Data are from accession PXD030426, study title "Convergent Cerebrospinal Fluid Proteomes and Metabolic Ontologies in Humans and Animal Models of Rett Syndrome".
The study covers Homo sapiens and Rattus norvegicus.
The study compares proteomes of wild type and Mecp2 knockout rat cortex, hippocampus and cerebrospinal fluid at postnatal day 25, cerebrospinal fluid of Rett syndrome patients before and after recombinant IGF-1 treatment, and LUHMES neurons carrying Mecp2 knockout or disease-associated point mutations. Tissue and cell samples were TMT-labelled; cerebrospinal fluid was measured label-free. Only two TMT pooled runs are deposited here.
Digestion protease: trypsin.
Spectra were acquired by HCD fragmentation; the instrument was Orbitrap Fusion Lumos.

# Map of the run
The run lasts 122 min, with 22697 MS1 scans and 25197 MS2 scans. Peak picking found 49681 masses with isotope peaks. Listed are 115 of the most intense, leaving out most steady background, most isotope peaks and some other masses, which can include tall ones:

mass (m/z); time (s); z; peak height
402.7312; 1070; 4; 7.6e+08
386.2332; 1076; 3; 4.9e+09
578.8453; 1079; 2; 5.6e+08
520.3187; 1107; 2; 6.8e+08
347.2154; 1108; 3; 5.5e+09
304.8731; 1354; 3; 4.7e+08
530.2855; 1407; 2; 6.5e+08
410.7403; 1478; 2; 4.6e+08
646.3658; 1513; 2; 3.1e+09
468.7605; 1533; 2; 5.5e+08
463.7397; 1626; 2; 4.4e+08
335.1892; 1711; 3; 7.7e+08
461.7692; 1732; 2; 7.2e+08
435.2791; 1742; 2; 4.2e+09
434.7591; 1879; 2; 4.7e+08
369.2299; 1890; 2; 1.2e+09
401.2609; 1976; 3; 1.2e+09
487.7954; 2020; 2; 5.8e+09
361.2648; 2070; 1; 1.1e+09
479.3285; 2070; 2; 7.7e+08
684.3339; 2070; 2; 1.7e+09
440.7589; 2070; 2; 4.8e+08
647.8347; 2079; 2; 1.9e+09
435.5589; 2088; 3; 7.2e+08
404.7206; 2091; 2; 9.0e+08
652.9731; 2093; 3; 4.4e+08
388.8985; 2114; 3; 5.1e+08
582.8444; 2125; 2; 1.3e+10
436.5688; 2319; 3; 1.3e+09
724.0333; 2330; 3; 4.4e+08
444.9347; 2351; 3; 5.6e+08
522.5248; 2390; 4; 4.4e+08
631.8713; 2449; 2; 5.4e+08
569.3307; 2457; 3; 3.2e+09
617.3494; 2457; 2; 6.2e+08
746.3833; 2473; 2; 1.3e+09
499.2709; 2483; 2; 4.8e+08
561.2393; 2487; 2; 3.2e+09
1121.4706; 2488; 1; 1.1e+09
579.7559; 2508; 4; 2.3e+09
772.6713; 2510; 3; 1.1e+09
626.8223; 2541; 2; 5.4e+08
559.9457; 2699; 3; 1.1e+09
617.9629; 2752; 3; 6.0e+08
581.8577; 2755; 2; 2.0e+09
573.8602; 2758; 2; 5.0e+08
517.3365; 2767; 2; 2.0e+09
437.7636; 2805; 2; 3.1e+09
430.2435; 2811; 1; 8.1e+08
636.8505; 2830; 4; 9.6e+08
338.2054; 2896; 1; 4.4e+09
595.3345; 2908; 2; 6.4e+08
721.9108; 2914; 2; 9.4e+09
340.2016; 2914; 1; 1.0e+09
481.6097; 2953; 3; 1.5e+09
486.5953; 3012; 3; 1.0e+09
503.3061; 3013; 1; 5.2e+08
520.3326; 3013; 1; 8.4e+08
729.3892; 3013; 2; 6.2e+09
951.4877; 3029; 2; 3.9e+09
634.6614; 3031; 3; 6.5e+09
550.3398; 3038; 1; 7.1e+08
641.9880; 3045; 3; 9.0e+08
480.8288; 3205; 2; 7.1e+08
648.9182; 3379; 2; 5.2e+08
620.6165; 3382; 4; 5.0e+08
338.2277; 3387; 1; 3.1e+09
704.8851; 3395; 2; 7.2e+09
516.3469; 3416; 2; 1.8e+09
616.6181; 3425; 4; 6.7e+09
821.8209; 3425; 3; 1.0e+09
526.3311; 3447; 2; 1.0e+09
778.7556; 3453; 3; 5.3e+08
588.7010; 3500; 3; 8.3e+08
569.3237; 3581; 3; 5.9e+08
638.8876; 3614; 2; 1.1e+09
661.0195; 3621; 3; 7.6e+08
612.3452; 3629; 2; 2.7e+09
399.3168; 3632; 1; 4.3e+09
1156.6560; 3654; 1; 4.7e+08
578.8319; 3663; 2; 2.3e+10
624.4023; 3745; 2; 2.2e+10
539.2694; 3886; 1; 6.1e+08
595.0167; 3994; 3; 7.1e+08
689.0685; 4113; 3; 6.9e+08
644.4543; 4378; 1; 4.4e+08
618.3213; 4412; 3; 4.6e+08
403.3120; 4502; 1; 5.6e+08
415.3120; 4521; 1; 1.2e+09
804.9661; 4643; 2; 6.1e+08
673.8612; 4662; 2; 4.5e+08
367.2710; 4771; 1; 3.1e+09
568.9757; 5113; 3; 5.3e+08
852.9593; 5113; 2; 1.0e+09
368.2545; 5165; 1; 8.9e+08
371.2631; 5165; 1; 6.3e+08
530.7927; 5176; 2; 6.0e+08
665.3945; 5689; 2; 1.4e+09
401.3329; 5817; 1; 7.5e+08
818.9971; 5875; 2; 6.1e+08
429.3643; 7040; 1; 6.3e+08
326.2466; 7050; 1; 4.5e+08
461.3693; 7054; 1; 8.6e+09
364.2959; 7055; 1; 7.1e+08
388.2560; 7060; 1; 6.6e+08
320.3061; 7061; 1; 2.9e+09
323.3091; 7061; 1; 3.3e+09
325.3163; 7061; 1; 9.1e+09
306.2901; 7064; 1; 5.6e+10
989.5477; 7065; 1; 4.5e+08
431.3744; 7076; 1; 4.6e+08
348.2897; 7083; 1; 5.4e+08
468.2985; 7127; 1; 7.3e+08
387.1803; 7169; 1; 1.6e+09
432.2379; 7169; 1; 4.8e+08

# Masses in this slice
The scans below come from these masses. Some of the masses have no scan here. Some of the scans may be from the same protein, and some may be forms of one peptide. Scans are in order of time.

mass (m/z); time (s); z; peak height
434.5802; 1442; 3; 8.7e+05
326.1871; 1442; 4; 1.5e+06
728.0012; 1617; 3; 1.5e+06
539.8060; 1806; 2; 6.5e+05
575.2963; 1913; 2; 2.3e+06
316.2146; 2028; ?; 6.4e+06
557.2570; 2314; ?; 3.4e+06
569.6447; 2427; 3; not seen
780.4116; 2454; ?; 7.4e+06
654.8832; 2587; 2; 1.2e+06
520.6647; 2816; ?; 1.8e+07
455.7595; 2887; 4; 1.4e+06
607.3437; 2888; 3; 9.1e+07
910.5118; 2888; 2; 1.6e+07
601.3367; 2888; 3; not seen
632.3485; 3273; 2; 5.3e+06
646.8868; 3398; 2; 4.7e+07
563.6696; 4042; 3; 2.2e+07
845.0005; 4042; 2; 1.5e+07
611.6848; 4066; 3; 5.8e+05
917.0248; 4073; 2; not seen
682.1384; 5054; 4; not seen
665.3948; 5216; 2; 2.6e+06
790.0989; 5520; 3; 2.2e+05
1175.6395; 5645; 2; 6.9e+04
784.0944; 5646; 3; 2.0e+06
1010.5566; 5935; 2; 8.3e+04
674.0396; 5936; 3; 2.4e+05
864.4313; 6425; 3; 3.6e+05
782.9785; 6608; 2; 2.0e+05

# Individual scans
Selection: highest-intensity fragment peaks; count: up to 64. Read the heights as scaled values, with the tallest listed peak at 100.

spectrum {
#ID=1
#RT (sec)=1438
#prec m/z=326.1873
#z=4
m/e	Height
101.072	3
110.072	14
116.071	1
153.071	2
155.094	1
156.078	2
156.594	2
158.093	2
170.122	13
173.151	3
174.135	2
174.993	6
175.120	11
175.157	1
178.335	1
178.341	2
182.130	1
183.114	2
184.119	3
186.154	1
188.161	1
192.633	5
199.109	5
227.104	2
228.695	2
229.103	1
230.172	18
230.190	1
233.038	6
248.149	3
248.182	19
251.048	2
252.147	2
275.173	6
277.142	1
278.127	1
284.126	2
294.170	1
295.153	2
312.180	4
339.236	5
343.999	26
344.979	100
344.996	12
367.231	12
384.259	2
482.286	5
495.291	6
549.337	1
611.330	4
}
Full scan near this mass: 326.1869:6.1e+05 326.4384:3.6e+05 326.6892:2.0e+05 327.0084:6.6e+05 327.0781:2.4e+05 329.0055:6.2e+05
Proposed peptide: (+229.16)-HQVPEGLHR
Estimated probability: 0.99
Matched peaks: 101.072: Imm-Q, 110.072: Imm-H, 156.594: y2++, 158.093: y1-NH3, 175.120: y1, 184.119: b1++, 230.172: cleaved tag, 248.149: b2++, 284.126: int PEG, 294.170: y2-H2O, 295.153: y2-NH3, 312.180: y2, 339.236: a1, 367.231: b1, 482.286: y4, 495.291: b2, 611.330: y5

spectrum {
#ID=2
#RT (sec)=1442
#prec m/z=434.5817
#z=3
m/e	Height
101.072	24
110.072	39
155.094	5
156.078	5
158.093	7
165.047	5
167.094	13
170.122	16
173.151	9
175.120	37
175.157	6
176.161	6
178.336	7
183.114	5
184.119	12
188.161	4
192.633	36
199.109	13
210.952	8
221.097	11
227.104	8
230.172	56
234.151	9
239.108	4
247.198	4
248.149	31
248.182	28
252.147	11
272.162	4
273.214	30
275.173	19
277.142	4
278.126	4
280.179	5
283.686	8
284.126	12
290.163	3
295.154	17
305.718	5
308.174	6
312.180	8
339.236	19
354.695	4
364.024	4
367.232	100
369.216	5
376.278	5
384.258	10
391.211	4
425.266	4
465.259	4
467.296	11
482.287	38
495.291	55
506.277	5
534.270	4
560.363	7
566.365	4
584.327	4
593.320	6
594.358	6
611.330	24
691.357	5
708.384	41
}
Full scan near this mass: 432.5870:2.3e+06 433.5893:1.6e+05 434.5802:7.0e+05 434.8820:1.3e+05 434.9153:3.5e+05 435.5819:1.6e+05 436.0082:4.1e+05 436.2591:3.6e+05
The same neutral mass as scan 1, at another charge and at about the same time. The peaks in common include that scan's b1, b1++, b2, b2++, y1, y2, y4 and y5.
Proposed peptide: (+229.16)-HQVPEGLHR
Estimated probability: 0.99
Matched peaks: 101.072: Imm-Q, 110.072: Imm-H, 158.093: y1-NH3, 175.120: y1, 184.119: b1++, 199.109: int PE-CO, 227.104: int PE, 230.172: cleaved tag, 248.149: b2++, 284.126: int PEG, 295.154: y2-NH3, 308.174: int GLH, 312.180: y2, 339.236: a1, 354.695: y6++, 367.232: b1, 425.266: y3, 465.259: y4-NH3, 467.296: a2, 482.287: y4, 495.291: b2, 534.270: int PEGLH, 566.365: a3, 593.320: y5-H2O, 594.358: b3, 611.330: y5, 691.357: y6-NH3, 708.384: y6

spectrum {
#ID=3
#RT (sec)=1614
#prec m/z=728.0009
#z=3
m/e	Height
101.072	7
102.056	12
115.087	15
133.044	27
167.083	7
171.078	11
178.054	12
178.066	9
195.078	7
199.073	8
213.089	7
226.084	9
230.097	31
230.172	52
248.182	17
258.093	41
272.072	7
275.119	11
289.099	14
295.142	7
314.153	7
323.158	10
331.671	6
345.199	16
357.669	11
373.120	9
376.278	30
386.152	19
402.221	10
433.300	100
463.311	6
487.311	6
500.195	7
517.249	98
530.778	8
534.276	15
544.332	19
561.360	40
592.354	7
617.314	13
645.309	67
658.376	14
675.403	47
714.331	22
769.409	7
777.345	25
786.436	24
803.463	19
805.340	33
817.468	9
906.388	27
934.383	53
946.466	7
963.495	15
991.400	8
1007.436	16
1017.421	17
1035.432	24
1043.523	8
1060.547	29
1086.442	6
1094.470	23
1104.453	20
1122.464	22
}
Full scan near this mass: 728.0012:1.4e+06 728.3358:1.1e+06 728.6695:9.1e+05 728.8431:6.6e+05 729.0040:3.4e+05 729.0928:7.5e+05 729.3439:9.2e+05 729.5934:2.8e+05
Proposed peptide: (+229.16)-DGDQC(+57.02)ETSPC(+57.02)QNQGK(+229.16)
Estimated probability: 0.99
Matched peaks: 101.072: Imm-Q, 102.056: Imm-E, 133.044: Imm-C(cam), 230.097: int PC(+57.02)-CO, 230.172: cleaved tag, 258.093: int PC(+57.02), 289.099: int QC(+57.02), 345.199: b1, 376.278: y1, 386.152: int PC(+57.02)Q, 402.221: b2, 433.300: y2, 500.195: int PC(+57.02)QN, 517.249: b3, 530.778: y7++, 544.332: y3-NH3, 561.360: y3, 617.314: a4, 645.309: b4, 658.376: y4-NH3, 675.403: y4, 777.345: a5, 786.436: y5-NH3, 803.463: y5, 805.340: b5, 906.388: a6, 934.383: b6, 946.466: y6-NH3, 963.495: y6, 1007.436: a7, 1017.421: b7-H2O, 1035.432: b7, 1043.523: y7-NH3, 1060.547: y7, 1094.470: a8, 1104.453: b8-H2O, 1122.464: b8

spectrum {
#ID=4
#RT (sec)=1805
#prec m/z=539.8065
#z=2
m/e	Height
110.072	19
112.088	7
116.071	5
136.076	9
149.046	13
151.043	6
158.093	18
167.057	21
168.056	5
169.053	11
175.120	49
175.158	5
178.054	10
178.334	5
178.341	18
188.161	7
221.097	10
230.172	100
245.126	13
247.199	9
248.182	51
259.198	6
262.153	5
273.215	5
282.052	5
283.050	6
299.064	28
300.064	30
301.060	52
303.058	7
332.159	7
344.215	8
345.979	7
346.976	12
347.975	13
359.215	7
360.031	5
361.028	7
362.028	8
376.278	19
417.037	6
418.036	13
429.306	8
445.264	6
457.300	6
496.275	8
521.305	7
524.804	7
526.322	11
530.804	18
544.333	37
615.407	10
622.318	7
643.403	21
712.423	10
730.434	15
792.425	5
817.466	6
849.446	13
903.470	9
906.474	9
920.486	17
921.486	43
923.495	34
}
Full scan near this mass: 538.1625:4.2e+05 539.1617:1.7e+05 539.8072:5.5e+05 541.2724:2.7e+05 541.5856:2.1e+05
Proposed peptide: (+229.16)-GGLSVSSSR
Estimated probability: 0.99
Matched peaks: 112.088: Imm-R-NH3, 158.093: y1-NH3, 175.120: y1, 230.172: cleaved tag, 245.126: y2-NH3, 259.198: a1, 262.153: y2, 332.159: y3-NH3, 344.215: b2, 429.306: a3, 457.300: b3, 526.322: b4-H2O, 530.804: precursor-H2O++, 544.333: b4, 615.407: a5, 622.318: y6, 643.403: b5, 712.423: b6-H2O, 730.434: b6, 792.425: y8, 817.466: b7

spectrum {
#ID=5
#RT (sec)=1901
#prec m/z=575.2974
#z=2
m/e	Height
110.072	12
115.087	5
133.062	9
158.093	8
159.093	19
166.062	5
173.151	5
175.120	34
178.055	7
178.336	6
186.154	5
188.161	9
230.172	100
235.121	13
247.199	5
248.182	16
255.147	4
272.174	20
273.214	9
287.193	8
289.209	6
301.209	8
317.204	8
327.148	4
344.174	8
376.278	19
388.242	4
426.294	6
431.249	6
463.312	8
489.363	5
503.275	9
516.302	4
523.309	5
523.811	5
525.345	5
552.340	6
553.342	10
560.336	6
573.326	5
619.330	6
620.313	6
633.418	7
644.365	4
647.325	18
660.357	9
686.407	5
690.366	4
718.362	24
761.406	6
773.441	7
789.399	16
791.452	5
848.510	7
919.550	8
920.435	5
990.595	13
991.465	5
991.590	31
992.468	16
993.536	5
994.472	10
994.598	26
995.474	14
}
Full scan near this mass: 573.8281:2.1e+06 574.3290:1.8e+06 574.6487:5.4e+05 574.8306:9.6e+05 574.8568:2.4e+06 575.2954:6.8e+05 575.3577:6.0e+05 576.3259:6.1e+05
Proposed peptide: (+229.16)-SNSEAAWR
Estimated probability: 0.99
Matched peaks: 158.093: y1-NH3, 159.093: Imm-W, 175.120: y1, 230.172: cleaved tag, 289.209: a1, 317.204: b1, 344.174: y2-NH3, 431.249: b2, 503.275: y4, 619.330: a4, 647.325: b4, 690.366: a5, 718.362: b5, 761.406: a6, 789.399: b6

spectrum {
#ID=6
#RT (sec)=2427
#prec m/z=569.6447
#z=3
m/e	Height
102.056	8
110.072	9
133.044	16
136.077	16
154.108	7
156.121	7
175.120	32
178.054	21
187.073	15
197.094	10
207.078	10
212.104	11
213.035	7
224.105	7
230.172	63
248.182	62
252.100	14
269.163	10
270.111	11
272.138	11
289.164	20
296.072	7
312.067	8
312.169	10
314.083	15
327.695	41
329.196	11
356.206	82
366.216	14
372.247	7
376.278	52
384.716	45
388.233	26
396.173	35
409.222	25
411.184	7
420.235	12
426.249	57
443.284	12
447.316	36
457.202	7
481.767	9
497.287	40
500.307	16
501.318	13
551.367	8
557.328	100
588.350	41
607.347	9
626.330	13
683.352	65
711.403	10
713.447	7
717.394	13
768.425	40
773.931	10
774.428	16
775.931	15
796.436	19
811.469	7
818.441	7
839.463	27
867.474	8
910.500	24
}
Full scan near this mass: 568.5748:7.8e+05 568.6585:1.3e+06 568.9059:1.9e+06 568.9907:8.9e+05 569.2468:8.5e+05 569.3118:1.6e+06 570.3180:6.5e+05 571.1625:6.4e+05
Proposed peptide: (+229.16)-AAAGGPGGAALGEAPPGR as its M+1 isotope
Estimated probability: 0.99
Matched peaks: 102.056: Imm-E, 175.120: y1, 212.104: int GGP, 230.172: cleaved tag, 312.169: y3-NH3, 329.196: y3, 372.247: b2, 409.222: y4-NH3, 426.249: y4, 443.284: b3, 497.287: y5, 500.307: b4, 557.328: b5, 626.330: y6, 683.352: y7, 711.403: b7, 768.425: b8, 796.436: y8, 811.469: a9, 839.463: b9, 867.474: y9, 910.500: b10

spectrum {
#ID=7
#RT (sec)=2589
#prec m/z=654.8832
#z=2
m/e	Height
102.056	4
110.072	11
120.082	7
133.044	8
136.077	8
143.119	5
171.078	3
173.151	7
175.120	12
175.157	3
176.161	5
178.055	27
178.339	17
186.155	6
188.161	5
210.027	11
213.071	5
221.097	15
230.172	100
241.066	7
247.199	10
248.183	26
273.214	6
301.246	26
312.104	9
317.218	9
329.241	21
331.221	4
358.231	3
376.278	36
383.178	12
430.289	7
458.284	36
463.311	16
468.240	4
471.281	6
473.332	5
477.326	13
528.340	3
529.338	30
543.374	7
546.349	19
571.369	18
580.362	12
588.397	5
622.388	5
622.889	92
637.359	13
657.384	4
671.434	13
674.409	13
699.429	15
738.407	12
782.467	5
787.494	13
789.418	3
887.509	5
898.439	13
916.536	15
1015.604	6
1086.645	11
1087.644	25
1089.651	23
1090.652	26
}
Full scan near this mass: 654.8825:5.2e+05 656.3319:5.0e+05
Proposed peptide: (+229.16)-VELQM(+15.99)SK(+229.16)
Estimated probability: 0.98
Matched peaks: 102.056: Imm-E, 230.172: cleaved tag, 301.246: a1, 329.241: b1, 376.278: y1, 430.289: a2, 458.284: b2, 463.311: y2, 543.374: a3, 546.349: y3-CH4SO, 571.369: b3, 622.889: precursor-CH4SO++, 671.434: a4, 674.409: y4-CH4SO, 699.429: b4, 738.407: y4, 782.467: b5-CH4SO, 787.494: y5-CH4SO, 916.536: y6-CH4SO

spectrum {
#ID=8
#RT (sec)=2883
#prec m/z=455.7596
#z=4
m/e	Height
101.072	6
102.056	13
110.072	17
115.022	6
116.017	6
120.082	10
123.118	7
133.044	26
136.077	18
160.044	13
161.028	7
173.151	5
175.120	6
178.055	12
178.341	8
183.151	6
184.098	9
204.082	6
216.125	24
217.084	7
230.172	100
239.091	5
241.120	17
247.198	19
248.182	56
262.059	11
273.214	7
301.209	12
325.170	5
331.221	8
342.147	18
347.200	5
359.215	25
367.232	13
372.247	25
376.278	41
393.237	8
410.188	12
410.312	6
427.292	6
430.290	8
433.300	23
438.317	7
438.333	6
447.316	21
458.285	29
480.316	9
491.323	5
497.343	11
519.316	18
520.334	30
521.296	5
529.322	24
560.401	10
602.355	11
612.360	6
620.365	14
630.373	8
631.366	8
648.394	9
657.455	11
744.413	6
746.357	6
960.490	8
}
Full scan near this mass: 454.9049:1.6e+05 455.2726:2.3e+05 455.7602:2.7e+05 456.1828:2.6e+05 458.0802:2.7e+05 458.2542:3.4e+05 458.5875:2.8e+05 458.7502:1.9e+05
Proposed peptide: (+229.16)-EVATNSELVQSGK(+229.16)
Estimated probability: 0.99
Matched peaks: 101.072: Imm-Q, 102.056: Imm-E, 230.172: cleaved tag, 331.221: a1, 359.215: b1, 376.278: y1, 430.290: a2, 433.300: y2, 458.285: b2, 520.334: y3, 529.322: b3, 612.360: b4-H2O, 630.373: b4, 631.366: y4-NH3, 648.394: y4, 744.413: b5, 960.490: b7

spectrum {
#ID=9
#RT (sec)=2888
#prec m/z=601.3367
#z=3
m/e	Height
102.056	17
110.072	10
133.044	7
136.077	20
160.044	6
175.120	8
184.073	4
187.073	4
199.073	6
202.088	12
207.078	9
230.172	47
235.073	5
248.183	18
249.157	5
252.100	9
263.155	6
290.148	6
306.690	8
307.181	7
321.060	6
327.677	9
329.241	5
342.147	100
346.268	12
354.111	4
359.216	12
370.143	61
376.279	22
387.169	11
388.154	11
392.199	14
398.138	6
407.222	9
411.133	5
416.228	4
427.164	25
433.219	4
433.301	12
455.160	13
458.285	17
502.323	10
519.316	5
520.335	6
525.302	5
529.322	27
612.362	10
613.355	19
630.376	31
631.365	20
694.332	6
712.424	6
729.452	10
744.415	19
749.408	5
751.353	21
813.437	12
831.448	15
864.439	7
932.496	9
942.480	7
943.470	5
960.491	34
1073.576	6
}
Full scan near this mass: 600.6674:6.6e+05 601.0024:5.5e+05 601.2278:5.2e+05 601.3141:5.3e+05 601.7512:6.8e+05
Relative to scan 8, the neutral mass is about 18.02 Da lighter. Shared peaks include scan 8's b1, b2, b3, b4, b5, b7, y1 and y2. Shifted by that mass: that scan's y3 to 502.323.
Proposed peptide: (+229.16)-EVATNSELVQS(-18.01)GK(+229.16)
Estimated probability: 0.65
Matched peaks: 102.056: Imm-E, 230.172: cleaved tag, 306.690: y4-H2O++, 307.181: y4-NH3++, 359.216: b1, 376.279: y1, 433.301: y2, 458.285: b2, 502.323: y3, 529.322: b3, 612.362: b4-H2O, 613.355: y4-NH3, 630.376: b4, 712.424: y5-NH3, 729.452: y5, 744.415: b5, 813.437: b6-H2O, 831.448: b6, 932.496: a7, 942.480: b7-H2O, 943.470: b7-NH3, 960.491: b7, 1073.576: b8

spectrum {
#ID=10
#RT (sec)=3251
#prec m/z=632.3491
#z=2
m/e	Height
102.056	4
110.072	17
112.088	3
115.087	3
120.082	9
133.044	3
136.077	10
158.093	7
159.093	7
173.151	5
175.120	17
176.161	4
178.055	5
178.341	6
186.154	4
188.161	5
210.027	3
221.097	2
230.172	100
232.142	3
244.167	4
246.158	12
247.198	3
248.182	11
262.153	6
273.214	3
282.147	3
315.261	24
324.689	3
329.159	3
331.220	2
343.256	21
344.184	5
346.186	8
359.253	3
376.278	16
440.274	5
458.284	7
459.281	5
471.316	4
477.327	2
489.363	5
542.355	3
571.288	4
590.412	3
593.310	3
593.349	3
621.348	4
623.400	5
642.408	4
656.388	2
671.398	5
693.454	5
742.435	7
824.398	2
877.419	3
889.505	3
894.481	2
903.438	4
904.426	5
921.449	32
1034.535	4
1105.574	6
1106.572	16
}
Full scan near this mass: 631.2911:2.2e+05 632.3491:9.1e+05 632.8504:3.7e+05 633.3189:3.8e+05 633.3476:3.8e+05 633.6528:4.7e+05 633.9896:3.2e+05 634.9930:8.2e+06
Proposed peptide: (+229.16)-IPTTFENGR
Estimated probability: 0.99
Matched peaks: 102.056: Imm-E, 112.088: Imm-R-NH3, 120.082: Imm-F, 158.093: y1-NH3, 175.120: y1, 230.172: cleaved tag, 232.142: y2, 315.261: a1, 329.159: y3-NH3, 343.256: b1, 346.186: y3, 642.408: b4, 824.398: y7, 903.438: y8-H2O, 904.426: y8-NH3, 921.449: y8

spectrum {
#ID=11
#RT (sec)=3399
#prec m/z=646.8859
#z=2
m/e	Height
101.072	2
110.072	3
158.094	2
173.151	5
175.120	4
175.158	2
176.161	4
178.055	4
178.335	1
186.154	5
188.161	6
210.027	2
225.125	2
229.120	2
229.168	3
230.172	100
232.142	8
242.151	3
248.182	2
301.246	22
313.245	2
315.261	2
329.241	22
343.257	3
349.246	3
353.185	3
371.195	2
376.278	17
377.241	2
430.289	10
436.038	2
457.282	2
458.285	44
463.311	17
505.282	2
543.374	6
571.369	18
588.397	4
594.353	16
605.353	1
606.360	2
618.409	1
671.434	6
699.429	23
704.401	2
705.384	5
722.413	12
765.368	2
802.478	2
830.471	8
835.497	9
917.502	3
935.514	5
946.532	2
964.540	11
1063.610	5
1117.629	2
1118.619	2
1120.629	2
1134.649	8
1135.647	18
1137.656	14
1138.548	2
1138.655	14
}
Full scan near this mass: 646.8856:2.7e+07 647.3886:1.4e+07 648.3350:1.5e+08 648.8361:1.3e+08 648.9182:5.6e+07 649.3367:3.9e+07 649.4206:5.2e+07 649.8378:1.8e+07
Relative to scan 7, this peptide measures about 15.99 Da lighter. Shared peaks include that scan's b1, b2, b3, b4, y1 and y2. Moved by the same mass: that scan's y4 to 722.413.
Proposed peptide: (+229.16)-VELQMSK(+229.16)
Estimated probability: 0.99
Matched peaks: 101.072: Imm-Q, 230.172: cleaved tag, 242.151: int LQ, 301.246: a1, 329.241: b1, 353.185: int ELQ-H2O, 371.195: int ELQ, 376.278: y1, 430.289: a2, 458.285: b2, 463.311: y2, 543.374: a3, 571.369: b3, 594.353: y3, 671.434: a4, 699.429: b4, 704.401: y4-H2O, 705.384: y4-NH3, 722.413: y4, 802.478: a5, 830.471: b5, 835.497: y5, 917.502: b6, 946.532: y6-H2O, 964.540: y6

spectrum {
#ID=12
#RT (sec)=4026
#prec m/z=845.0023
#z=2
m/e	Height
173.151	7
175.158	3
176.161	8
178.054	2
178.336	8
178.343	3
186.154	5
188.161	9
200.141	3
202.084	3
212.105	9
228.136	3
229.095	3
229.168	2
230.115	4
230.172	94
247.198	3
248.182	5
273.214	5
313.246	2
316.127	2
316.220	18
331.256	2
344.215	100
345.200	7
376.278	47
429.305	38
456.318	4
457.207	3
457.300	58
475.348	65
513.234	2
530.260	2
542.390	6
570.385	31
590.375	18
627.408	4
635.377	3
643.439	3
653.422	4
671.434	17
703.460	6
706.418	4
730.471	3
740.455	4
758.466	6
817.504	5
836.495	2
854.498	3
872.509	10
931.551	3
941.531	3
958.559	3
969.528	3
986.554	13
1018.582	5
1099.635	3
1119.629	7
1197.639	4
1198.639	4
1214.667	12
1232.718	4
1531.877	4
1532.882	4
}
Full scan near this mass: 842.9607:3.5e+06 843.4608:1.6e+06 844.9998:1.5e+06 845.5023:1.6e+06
Proposed peptide: (+229.16)-NILTSNNIDVK(+229.16)
Estimated probability: 0.99
Matched peaks: 200.141: int NI-CO, 202.084: int SN, 228.136: int NI, 229.095: int NN, 230.172: cleaved tag, 316.127: int SNN, 316.220: a1, 344.215: b1, 376.278: y1, 429.305: a2, 457.207: int NNID, 457.300: b2, 475.348: y2, 542.390: a3, 570.385: b3, 590.375: y3, 643.439: a4, 653.422: b4-H2O, 671.434: b4, 703.460: y4, 730.471: a5, 740.455: b5-H2O, 758.466: b5, 817.504: y5, 836.495: precursor-NH3++, 854.498: b6-H2O, 872.509: b6, 931.551: y6, 958.559: a7, 969.528: b7-NH3, 986.554: b7, 1018.582: y7, 1099.635: b8, 1119.629: y8, 1197.639: b9-NH3, 1198.639: b9-NH3 13C, 1214.667: b9, 1232.718: y9

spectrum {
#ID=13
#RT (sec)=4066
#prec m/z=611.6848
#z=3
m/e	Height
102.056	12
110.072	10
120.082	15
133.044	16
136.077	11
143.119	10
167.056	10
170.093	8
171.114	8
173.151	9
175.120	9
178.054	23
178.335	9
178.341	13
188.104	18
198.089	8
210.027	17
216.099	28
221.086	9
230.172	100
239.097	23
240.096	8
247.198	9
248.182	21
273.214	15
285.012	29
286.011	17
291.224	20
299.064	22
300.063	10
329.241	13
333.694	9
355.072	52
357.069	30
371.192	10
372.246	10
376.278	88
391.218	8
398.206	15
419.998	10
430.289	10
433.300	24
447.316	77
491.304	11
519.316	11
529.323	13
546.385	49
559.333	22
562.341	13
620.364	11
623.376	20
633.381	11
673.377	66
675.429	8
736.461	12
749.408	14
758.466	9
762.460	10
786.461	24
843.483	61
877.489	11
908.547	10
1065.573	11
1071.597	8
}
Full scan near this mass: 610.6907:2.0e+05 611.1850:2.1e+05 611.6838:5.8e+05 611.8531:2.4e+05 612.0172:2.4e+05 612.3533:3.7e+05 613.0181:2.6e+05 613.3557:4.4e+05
Proposed peptide: (+229.16)-VTENLGLDSEVAK(+229.16)
Estimated probability: 0.99
Matched peaks: 102.056: Imm-E, 230.172: cleaved tag, 329.241: b1, 376.278: y1, 430.289: b2, 447.316: y2, 546.385: y3, 559.333: b3, 673.377: b4, 675.429: y4, 758.466: a5, 762.460: y5, 786.461: b5, 843.483: b6, 877.489: y6, 1071.597: b8

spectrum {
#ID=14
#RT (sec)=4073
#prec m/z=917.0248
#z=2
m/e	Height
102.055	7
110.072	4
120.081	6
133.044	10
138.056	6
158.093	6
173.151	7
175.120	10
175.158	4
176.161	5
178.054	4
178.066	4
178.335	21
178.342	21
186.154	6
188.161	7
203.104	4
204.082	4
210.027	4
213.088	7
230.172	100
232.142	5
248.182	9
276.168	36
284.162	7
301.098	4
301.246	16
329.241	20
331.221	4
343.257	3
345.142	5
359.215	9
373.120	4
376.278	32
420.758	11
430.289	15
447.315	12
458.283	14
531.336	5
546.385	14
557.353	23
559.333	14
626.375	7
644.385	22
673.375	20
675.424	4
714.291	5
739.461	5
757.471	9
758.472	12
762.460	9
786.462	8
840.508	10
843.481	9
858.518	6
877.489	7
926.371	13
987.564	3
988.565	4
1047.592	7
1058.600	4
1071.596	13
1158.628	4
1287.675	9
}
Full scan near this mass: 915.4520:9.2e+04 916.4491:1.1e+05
Same neutral mass as scan 13, at another charge and at about the same time. The peaks in common include that scan's b6, b8, y1, y2, y3, y4, y5 and y6.
Proposed peptide: (+229.16)-VTENLGLDSEVAK(+229.16)
Estimated probability: 0.99
Matched peaks: 102.055: Imm-E, 230.172: cleaved tag, 301.246: a1, 329.241: b1, 345.142: int TEN, 376.278: y1, 430.289: b2, 447.315: y2, 531.336: a3, 546.385: y3, 559.333: b3, 673.375: b4, 675.424: y4, 762.460: y5, 786.462: b5, 843.481: b6, 877.489: y6, 1047.592: y8, 1071.596: b8, 1158.628: b9, 1287.675: b10

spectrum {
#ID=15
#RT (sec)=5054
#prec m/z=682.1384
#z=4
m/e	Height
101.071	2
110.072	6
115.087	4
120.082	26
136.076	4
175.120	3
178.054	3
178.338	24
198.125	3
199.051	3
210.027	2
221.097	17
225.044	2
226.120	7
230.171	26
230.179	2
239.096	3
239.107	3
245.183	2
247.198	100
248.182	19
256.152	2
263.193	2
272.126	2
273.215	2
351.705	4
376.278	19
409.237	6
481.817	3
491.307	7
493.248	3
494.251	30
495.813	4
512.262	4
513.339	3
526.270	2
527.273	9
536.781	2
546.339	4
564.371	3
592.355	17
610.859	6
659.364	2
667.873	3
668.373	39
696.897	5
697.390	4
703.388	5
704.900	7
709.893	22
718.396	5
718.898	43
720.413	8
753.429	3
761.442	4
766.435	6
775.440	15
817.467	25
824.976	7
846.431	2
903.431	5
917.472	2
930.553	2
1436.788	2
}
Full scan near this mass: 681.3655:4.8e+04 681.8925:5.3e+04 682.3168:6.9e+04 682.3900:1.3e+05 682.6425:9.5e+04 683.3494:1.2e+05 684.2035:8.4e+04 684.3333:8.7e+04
Proposed peptide: (+229.16)-K(+229.16)AQGFTEDTIVFLPQTDK(+229.16)
Estimated probability: 0.99
Matched peaks: 101.071: Imm-Q, 120.082: Imm-F, 198.125: int PQ-CO, 226.120: int PQ, 230.171: cleaved tag, 351.705: y4-H2O++, 376.278: y1, 409.237: y5++, 491.307: y2, 495.813: b5++, 546.339: b6++, 592.355: y3, 610.859: b7++, 659.364: b8-H2O++, 668.373: b8++, 703.388: y4-NH3, 709.893: b9-H2O++, 718.898: b9++, 720.413: y4, 753.429: y11++, 766.435: b10-H2O++, 775.440: b10++, 817.467: y5, 824.976: b11++, 930.553: y6, 1436.788: b9

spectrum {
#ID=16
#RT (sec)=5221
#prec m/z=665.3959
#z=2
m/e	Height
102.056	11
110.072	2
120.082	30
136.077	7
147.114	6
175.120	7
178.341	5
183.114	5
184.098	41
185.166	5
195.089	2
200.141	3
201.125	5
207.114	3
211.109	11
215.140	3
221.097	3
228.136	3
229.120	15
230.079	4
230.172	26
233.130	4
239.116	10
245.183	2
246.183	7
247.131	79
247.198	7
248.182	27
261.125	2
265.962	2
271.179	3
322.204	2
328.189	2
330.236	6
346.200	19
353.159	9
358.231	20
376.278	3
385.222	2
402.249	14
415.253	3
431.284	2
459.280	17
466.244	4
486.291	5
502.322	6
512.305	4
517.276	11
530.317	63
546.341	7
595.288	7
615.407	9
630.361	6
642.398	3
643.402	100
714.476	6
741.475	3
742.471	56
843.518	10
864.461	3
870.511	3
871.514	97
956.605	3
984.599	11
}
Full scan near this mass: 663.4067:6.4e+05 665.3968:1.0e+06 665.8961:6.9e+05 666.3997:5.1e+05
Proposed peptide: not identified

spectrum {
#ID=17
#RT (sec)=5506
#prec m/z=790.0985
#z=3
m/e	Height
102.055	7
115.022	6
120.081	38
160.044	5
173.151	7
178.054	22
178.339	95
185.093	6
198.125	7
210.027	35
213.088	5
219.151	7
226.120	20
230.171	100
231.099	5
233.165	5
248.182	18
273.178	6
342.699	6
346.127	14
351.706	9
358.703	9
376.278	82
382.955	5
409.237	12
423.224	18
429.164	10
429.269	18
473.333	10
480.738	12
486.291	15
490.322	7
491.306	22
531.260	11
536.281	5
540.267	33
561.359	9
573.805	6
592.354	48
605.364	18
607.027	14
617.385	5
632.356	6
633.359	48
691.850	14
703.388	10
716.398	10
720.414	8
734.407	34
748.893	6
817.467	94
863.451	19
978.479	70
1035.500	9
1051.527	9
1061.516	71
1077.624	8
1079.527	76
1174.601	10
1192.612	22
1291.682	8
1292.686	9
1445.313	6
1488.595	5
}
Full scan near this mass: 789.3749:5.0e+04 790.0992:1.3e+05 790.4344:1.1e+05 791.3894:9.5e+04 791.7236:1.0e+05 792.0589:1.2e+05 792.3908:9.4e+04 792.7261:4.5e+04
Compared with scan 15, this peptide measures about 357.25 Da lighter. The peaks in common include that scan's y1, y2, y3, y4, y5 and y5++. Moved by the same mass: that scan's b9 to 1079.527 (b8 here).
Proposed peptide: (+229.16)-AQGFTEDTIVFLPQTDK(+229.16)
Estimated probability: 0.99
Matched peaks: 102.055: Imm-E, 120.081: Imm-F, 198.125: int PQ-CO, 213.088: int TE-H2O, 226.120: int PQ, 230.171: cleaved tag, 231.099: int TE, 346.127: int TED, 351.706: y4-H2O++, 376.278: y1, 409.237: y5++, 429.269: b2, 486.291: b3, 491.306: y2, 592.354: y3, 605.364: a4, 633.359: b4, 703.388: y4-NH3, 716.398: b5-H2O, 720.414: y4, 734.407: b5, 817.467: y5, 863.451: b6, 978.479: b7, 1051.527: a8, 1061.516: b8-H2O, 1077.624: y7, 1079.527: b8, 1174.601: b9-H2O, 1192.612: b9, 1291.682: b10, 1292.686: b10 13C

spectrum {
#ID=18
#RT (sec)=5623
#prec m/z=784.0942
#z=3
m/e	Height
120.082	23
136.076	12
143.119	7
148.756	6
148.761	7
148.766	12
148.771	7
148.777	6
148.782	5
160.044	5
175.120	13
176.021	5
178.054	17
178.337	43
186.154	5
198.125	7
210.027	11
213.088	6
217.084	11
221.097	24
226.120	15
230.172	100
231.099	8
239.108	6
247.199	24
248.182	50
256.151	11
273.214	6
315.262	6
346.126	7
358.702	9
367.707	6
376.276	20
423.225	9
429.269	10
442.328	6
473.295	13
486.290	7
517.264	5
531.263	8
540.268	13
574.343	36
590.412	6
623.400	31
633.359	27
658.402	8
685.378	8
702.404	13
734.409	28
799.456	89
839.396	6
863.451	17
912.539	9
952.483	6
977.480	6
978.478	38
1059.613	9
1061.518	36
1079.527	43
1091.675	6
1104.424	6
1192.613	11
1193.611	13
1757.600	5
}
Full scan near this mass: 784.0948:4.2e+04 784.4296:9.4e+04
Relative to scan 17, this peptide measures about 18.01 Da lighter. Recurring here: scan 17's b3, b4, b5, b6, b7, b8, b9 and y1. Moved by the same mass: that scan's y2 to 473.295, y3 to 574.343, y4 to 702.404, y5 to 799.456, y7 to 1059.613.
Proposed peptide: (+229.16)-AQGFTEDTIVFLPQTD(-18.01)K(+229.16)
Estimated probability: 0.90
Matched peaks: 120.082: Imm-F, 198.125: int PQ-CO, 213.088: int TE-H2O, 217.084: int DT, 226.120: int PQ, 230.172: cleaved tag, 231.099: int TE, 273.214: a1, 346.126: int TED, 376.276: y1, 429.269: b2, 473.295: y2, 486.290: b3, 574.343: y3, 633.359: b4, 685.378: y4-NH3, 702.404: y4, 734.409: b5, 799.456: y5, 863.451: b6, 912.539: y6, 978.478: b7, 1059.613: y7, 1061.518: b8-H2O, 1079.527: b8, 1192.613: b9, 1193.611: b9 13C

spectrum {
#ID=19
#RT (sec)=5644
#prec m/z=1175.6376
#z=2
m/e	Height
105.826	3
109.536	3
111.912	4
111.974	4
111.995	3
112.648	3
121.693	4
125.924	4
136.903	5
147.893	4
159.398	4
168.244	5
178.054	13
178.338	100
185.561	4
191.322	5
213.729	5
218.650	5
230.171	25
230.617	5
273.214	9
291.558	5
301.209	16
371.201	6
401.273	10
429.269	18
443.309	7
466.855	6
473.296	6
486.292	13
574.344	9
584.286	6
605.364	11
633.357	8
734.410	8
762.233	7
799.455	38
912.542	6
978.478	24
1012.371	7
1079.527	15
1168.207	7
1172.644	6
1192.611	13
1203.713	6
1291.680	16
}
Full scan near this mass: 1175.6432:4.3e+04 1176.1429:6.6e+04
Same neutral mass as scan 18, in a different charge state and at about the same time. Recurring here: that scan's b5, b7, b8, b9, y2, y3, y5 and y6.
Proposed peptide: (+229.16)-AQGFTEDTIVFLPQTD(-18.01)K(+229.16)
Estimated probability: 0.85
Matched peaks: 230.171: cleaved tag, 273.214: a1, 301.209: b1, 401.273: a2, 429.269: b2, 473.296: y2, 486.292: b3, 574.344: y3, 605.364: a4, 633.357: b4, 734.410: b5, 799.455: y5, 912.542: y6, 978.478: b7, 1079.527: b8, 1192.611: b9, 1291.680: b10

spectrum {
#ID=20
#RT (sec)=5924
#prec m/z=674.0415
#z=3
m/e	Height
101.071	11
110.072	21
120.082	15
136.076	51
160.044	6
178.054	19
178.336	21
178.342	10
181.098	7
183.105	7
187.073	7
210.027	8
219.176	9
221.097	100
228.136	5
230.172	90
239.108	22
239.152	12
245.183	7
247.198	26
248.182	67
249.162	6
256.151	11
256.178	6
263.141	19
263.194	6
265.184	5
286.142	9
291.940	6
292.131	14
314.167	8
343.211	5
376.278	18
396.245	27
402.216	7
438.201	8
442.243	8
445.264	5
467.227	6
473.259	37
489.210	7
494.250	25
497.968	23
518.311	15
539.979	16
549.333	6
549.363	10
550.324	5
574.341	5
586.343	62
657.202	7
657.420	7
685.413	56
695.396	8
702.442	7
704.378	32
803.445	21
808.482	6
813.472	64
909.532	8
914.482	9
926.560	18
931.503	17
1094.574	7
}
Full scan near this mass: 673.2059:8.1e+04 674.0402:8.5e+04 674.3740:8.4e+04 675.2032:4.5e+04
Proposed peptide: (+229.16)-NELVQLYQVGEVRPF
Estimated probability: 0.99
Matched peaks: 101.071: Imm-Q, 120.082: Imm-F, 136.076: Imm-Y, 230.172: cleaved tag, 263.141: y2, 286.142: int VGE, 402.216: y3-NH3, 442.243: int GEVR, 445.264: a2, 473.259: b2, 518.311: y4, 586.343: b3, 657.420: a4, 685.413: b4, 704.378: y6, 803.445: y7, 813.472: b5, 909.532: b6-NH3, 914.482: y8-NH3, 926.560: b6, 931.503: y8, 1094.574: y9

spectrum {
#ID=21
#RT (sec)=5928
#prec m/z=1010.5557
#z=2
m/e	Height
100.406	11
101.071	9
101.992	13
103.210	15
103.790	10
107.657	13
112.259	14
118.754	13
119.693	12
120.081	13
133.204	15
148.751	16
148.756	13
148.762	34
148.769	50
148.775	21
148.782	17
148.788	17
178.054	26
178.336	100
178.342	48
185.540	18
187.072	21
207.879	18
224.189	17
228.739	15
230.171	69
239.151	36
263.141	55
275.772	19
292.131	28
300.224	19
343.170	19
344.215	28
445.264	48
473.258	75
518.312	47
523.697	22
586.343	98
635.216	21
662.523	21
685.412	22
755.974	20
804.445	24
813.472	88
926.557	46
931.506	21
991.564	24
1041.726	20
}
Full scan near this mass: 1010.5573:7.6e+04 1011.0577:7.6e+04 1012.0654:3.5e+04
Same neutral mass as scan 20, in a different charge state and at about the same time. Shared peaks include that scan's b2, b3, b4, b5, b6, y2, y4 and y8.
Proposed peptide: (+229.16)-NELVQLYQVGEVRPF
Estimated probability: 0.99
Matched peaks: 101.071: Imm-Q, 120.081: Imm-F, 230.171: cleaved tag, 263.141: y2, 344.215: b1, 445.264: a2, 473.258: b2, 518.312: y4, 586.343: b3, 685.412: b4, 813.472: b5, 926.557: b6, 931.506: y8

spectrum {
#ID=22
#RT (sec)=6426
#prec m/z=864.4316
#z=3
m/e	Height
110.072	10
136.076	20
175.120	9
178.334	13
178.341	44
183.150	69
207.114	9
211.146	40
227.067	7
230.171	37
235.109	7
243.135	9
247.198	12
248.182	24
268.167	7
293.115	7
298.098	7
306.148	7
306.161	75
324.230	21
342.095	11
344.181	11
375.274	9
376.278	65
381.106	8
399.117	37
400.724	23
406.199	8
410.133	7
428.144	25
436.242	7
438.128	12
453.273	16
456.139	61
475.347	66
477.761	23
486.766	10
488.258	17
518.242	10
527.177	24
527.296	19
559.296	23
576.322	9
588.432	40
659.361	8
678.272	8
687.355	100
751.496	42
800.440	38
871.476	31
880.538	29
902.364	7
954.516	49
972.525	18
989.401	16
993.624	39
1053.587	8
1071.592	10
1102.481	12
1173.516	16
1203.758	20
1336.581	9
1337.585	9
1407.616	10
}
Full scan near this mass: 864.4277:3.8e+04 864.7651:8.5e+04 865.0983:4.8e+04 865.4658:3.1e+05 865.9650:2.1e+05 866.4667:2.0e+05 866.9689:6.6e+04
Proposed peptide: (+229.16)-EEAQLATVLAYALSSHC(+57.02)PDMR
Estimated probability: 0.99
Matched peaks: 110.072: Imm-H, 136.076: Imm-Y, 175.120: y1, 230.171: cleaved tag, 306.148: int AYA, 306.161: y2, 488.258: b2, 518.242: y4, 559.296: b3, 659.361: a4, 678.272: y5, 687.355: b4, 800.440: b5, 871.476: b6, 902.364: y7, 954.516: b7-H2O, 972.525: b7, 989.401: y8, 1053.587: b8-H2O, 1071.592: b8, 1102.481: y9, 1173.516: y10, 1336.581: y11, 1337.585: y11 13C, 1407.616: y12

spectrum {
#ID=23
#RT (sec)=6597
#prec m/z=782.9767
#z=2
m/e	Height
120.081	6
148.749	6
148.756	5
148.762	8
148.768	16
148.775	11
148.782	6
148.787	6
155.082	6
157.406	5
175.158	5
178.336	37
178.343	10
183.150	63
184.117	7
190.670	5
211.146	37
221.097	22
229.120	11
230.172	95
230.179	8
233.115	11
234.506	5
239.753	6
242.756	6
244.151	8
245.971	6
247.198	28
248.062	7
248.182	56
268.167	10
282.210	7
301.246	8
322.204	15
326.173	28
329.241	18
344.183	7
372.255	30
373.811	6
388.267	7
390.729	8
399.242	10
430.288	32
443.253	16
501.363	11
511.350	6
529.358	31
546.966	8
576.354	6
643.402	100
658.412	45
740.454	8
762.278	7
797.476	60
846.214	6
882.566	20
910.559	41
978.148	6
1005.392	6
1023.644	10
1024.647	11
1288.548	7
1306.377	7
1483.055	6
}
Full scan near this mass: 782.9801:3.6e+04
Proposed peptide: (+229.16)-VTVNPGLLVPLDV
Estimated probability: 0.99
Matched peaks: 230.172: cleaved tag, 233.115: y2, 268.167: int PGL, 301.246: a1, 326.173: int PLD, 329.241: b1, 430.288: b2, 443.253: y4, 501.363: a3, 511.350: b3-H2O, 529.358: b3, 643.402: b4, 740.454: b5, 797.476: b6, 882.566: a7, 910.559: b7, 1023.644: b8, 1024.647: b8 13C

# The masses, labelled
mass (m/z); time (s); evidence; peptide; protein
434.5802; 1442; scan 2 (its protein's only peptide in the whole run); (+229.16)-HQVPEGLHR; CDH15 (rests on one peptide)
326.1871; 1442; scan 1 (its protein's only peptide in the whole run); (+229.16)-HQVPEGLHR; CDH15 (rests on one peptide)
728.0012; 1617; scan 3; (+229.16)-DGDQC(+57.02)ETSPC(+57.02)QNQGK(+229.16); F10
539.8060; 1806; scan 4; (+229.16)-GGLSVSSSR; KRT14 (or a close relative)
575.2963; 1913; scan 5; (+229.16)-SNSEAAWR; CNTNAP5 (or a close relative)
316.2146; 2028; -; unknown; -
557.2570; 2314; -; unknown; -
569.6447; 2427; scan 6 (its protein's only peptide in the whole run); (+229.16)-AAAGGPGGAALGEAPPGR as its M+1 isotope; CBLN3 (rests on one peptide)
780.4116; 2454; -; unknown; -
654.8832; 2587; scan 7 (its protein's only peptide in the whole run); (+229.16)-VELQM(+15.99)SK(+229.16); PLXDC2 (rests on one peptide)
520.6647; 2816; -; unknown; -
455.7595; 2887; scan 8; (+229.16)-EVATNSELVQSGK(+229.16); KRT14 (or a close relative)
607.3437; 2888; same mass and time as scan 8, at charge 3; (+229.16)-EVATNSELVQSGK(+229.16); KRT14 (or a close relative)
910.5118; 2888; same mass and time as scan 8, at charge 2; (+229.16)-EVATNSELVQSGK(+229.16); KRT14 (or a close relative)
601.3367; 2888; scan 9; (+229.16)-EVATNSELVQS(-18.01)GK(+229.16) (uncertain); KRT14 (or a close relative), if the peptide is right
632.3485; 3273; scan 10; (+229.16)-IPTTFENGR; APOD
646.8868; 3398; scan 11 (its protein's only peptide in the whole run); (+229.16)-VELQMSK(+229.16); PLXDC2 (rests on one peptide)
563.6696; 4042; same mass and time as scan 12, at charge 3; (+229.16)-NILTSNNIDVK(+229.16); APOD
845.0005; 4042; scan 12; (+229.16)-NILTSNNIDVK(+229.16); APOD
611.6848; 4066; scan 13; (+229.16)-VTENLGLDSEVAK(+229.16); CNTNAP5
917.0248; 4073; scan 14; (+229.16)-VTENLGLDSEVAK(+229.16); CNTNAP5
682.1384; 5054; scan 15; (+229.16)-K(+229.16)AQGFTEDTIVFLPQTDK(+229.16); PTGDS
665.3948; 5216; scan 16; unknown; -
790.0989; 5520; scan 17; (+229.16)-AQGFTEDTIVFLPQTDK(+229.16); PTGDS
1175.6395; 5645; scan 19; (+229.16)-AQGFTEDTIVFLPQTD(-18.01)K(+229.16); PTGDS
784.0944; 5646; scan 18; (+229.16)-AQGFTEDTIVFLPQTD(-18.01)K(+229.16); PTGDS
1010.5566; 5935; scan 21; (+229.16)-NELVQLYQVGEVRPF; B4GAT1
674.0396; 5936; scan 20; (+229.16)-NELVQLYQVGEVRPF; B4GAT1
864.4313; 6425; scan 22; (+229.16)-EEAQLATVLAYALSSHC(+57.02)PDMR; B4GAT1
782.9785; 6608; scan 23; (+229.16)-VTVNPGLLVPLDV; KRT80 (or a close relative)

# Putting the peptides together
- Scans 4 and 8: 2 peptides of Keratin, type I cytoskeletal 14 (KRT14, P02533, Homo sapiens). These scans cover residues 48-56 and 316-328 of its 472 residues. 1 of the peptides could also come from a close relative. Scan 9 may belong here too.
- Scans 5, 13 and 14: 2 peptides of Contactin-associated protein-like 5 (CNTNAP5, Q8WYK1, Homo sapiens). These scans cover residues 770-777 and 1143-1155 of its 1306 residues. 1 of the peptides could also come from a close relative.
- Scans 10 and 12: 2 peptides of Apolipoprotein D (APOD, P05090, Homo sapiens). These scans cover residues 52-60 and 165-175 of its 189 residues.
- Scans 15, 17, 18 and 19: 2 peptides of Prostaglandin-H2 D-isomerase (PTGDS, P41222, Homo sapiens). These scans cover residues 168-185 of its 190 residues.
- Scans 20, 21 and 22: 2 peptides of Beta-1,4-glucuronyltransferase 1 (B4GAT1, O43505, Homo sapiens). These scans cover residues 130-150 and 273-287 of its 415 residues.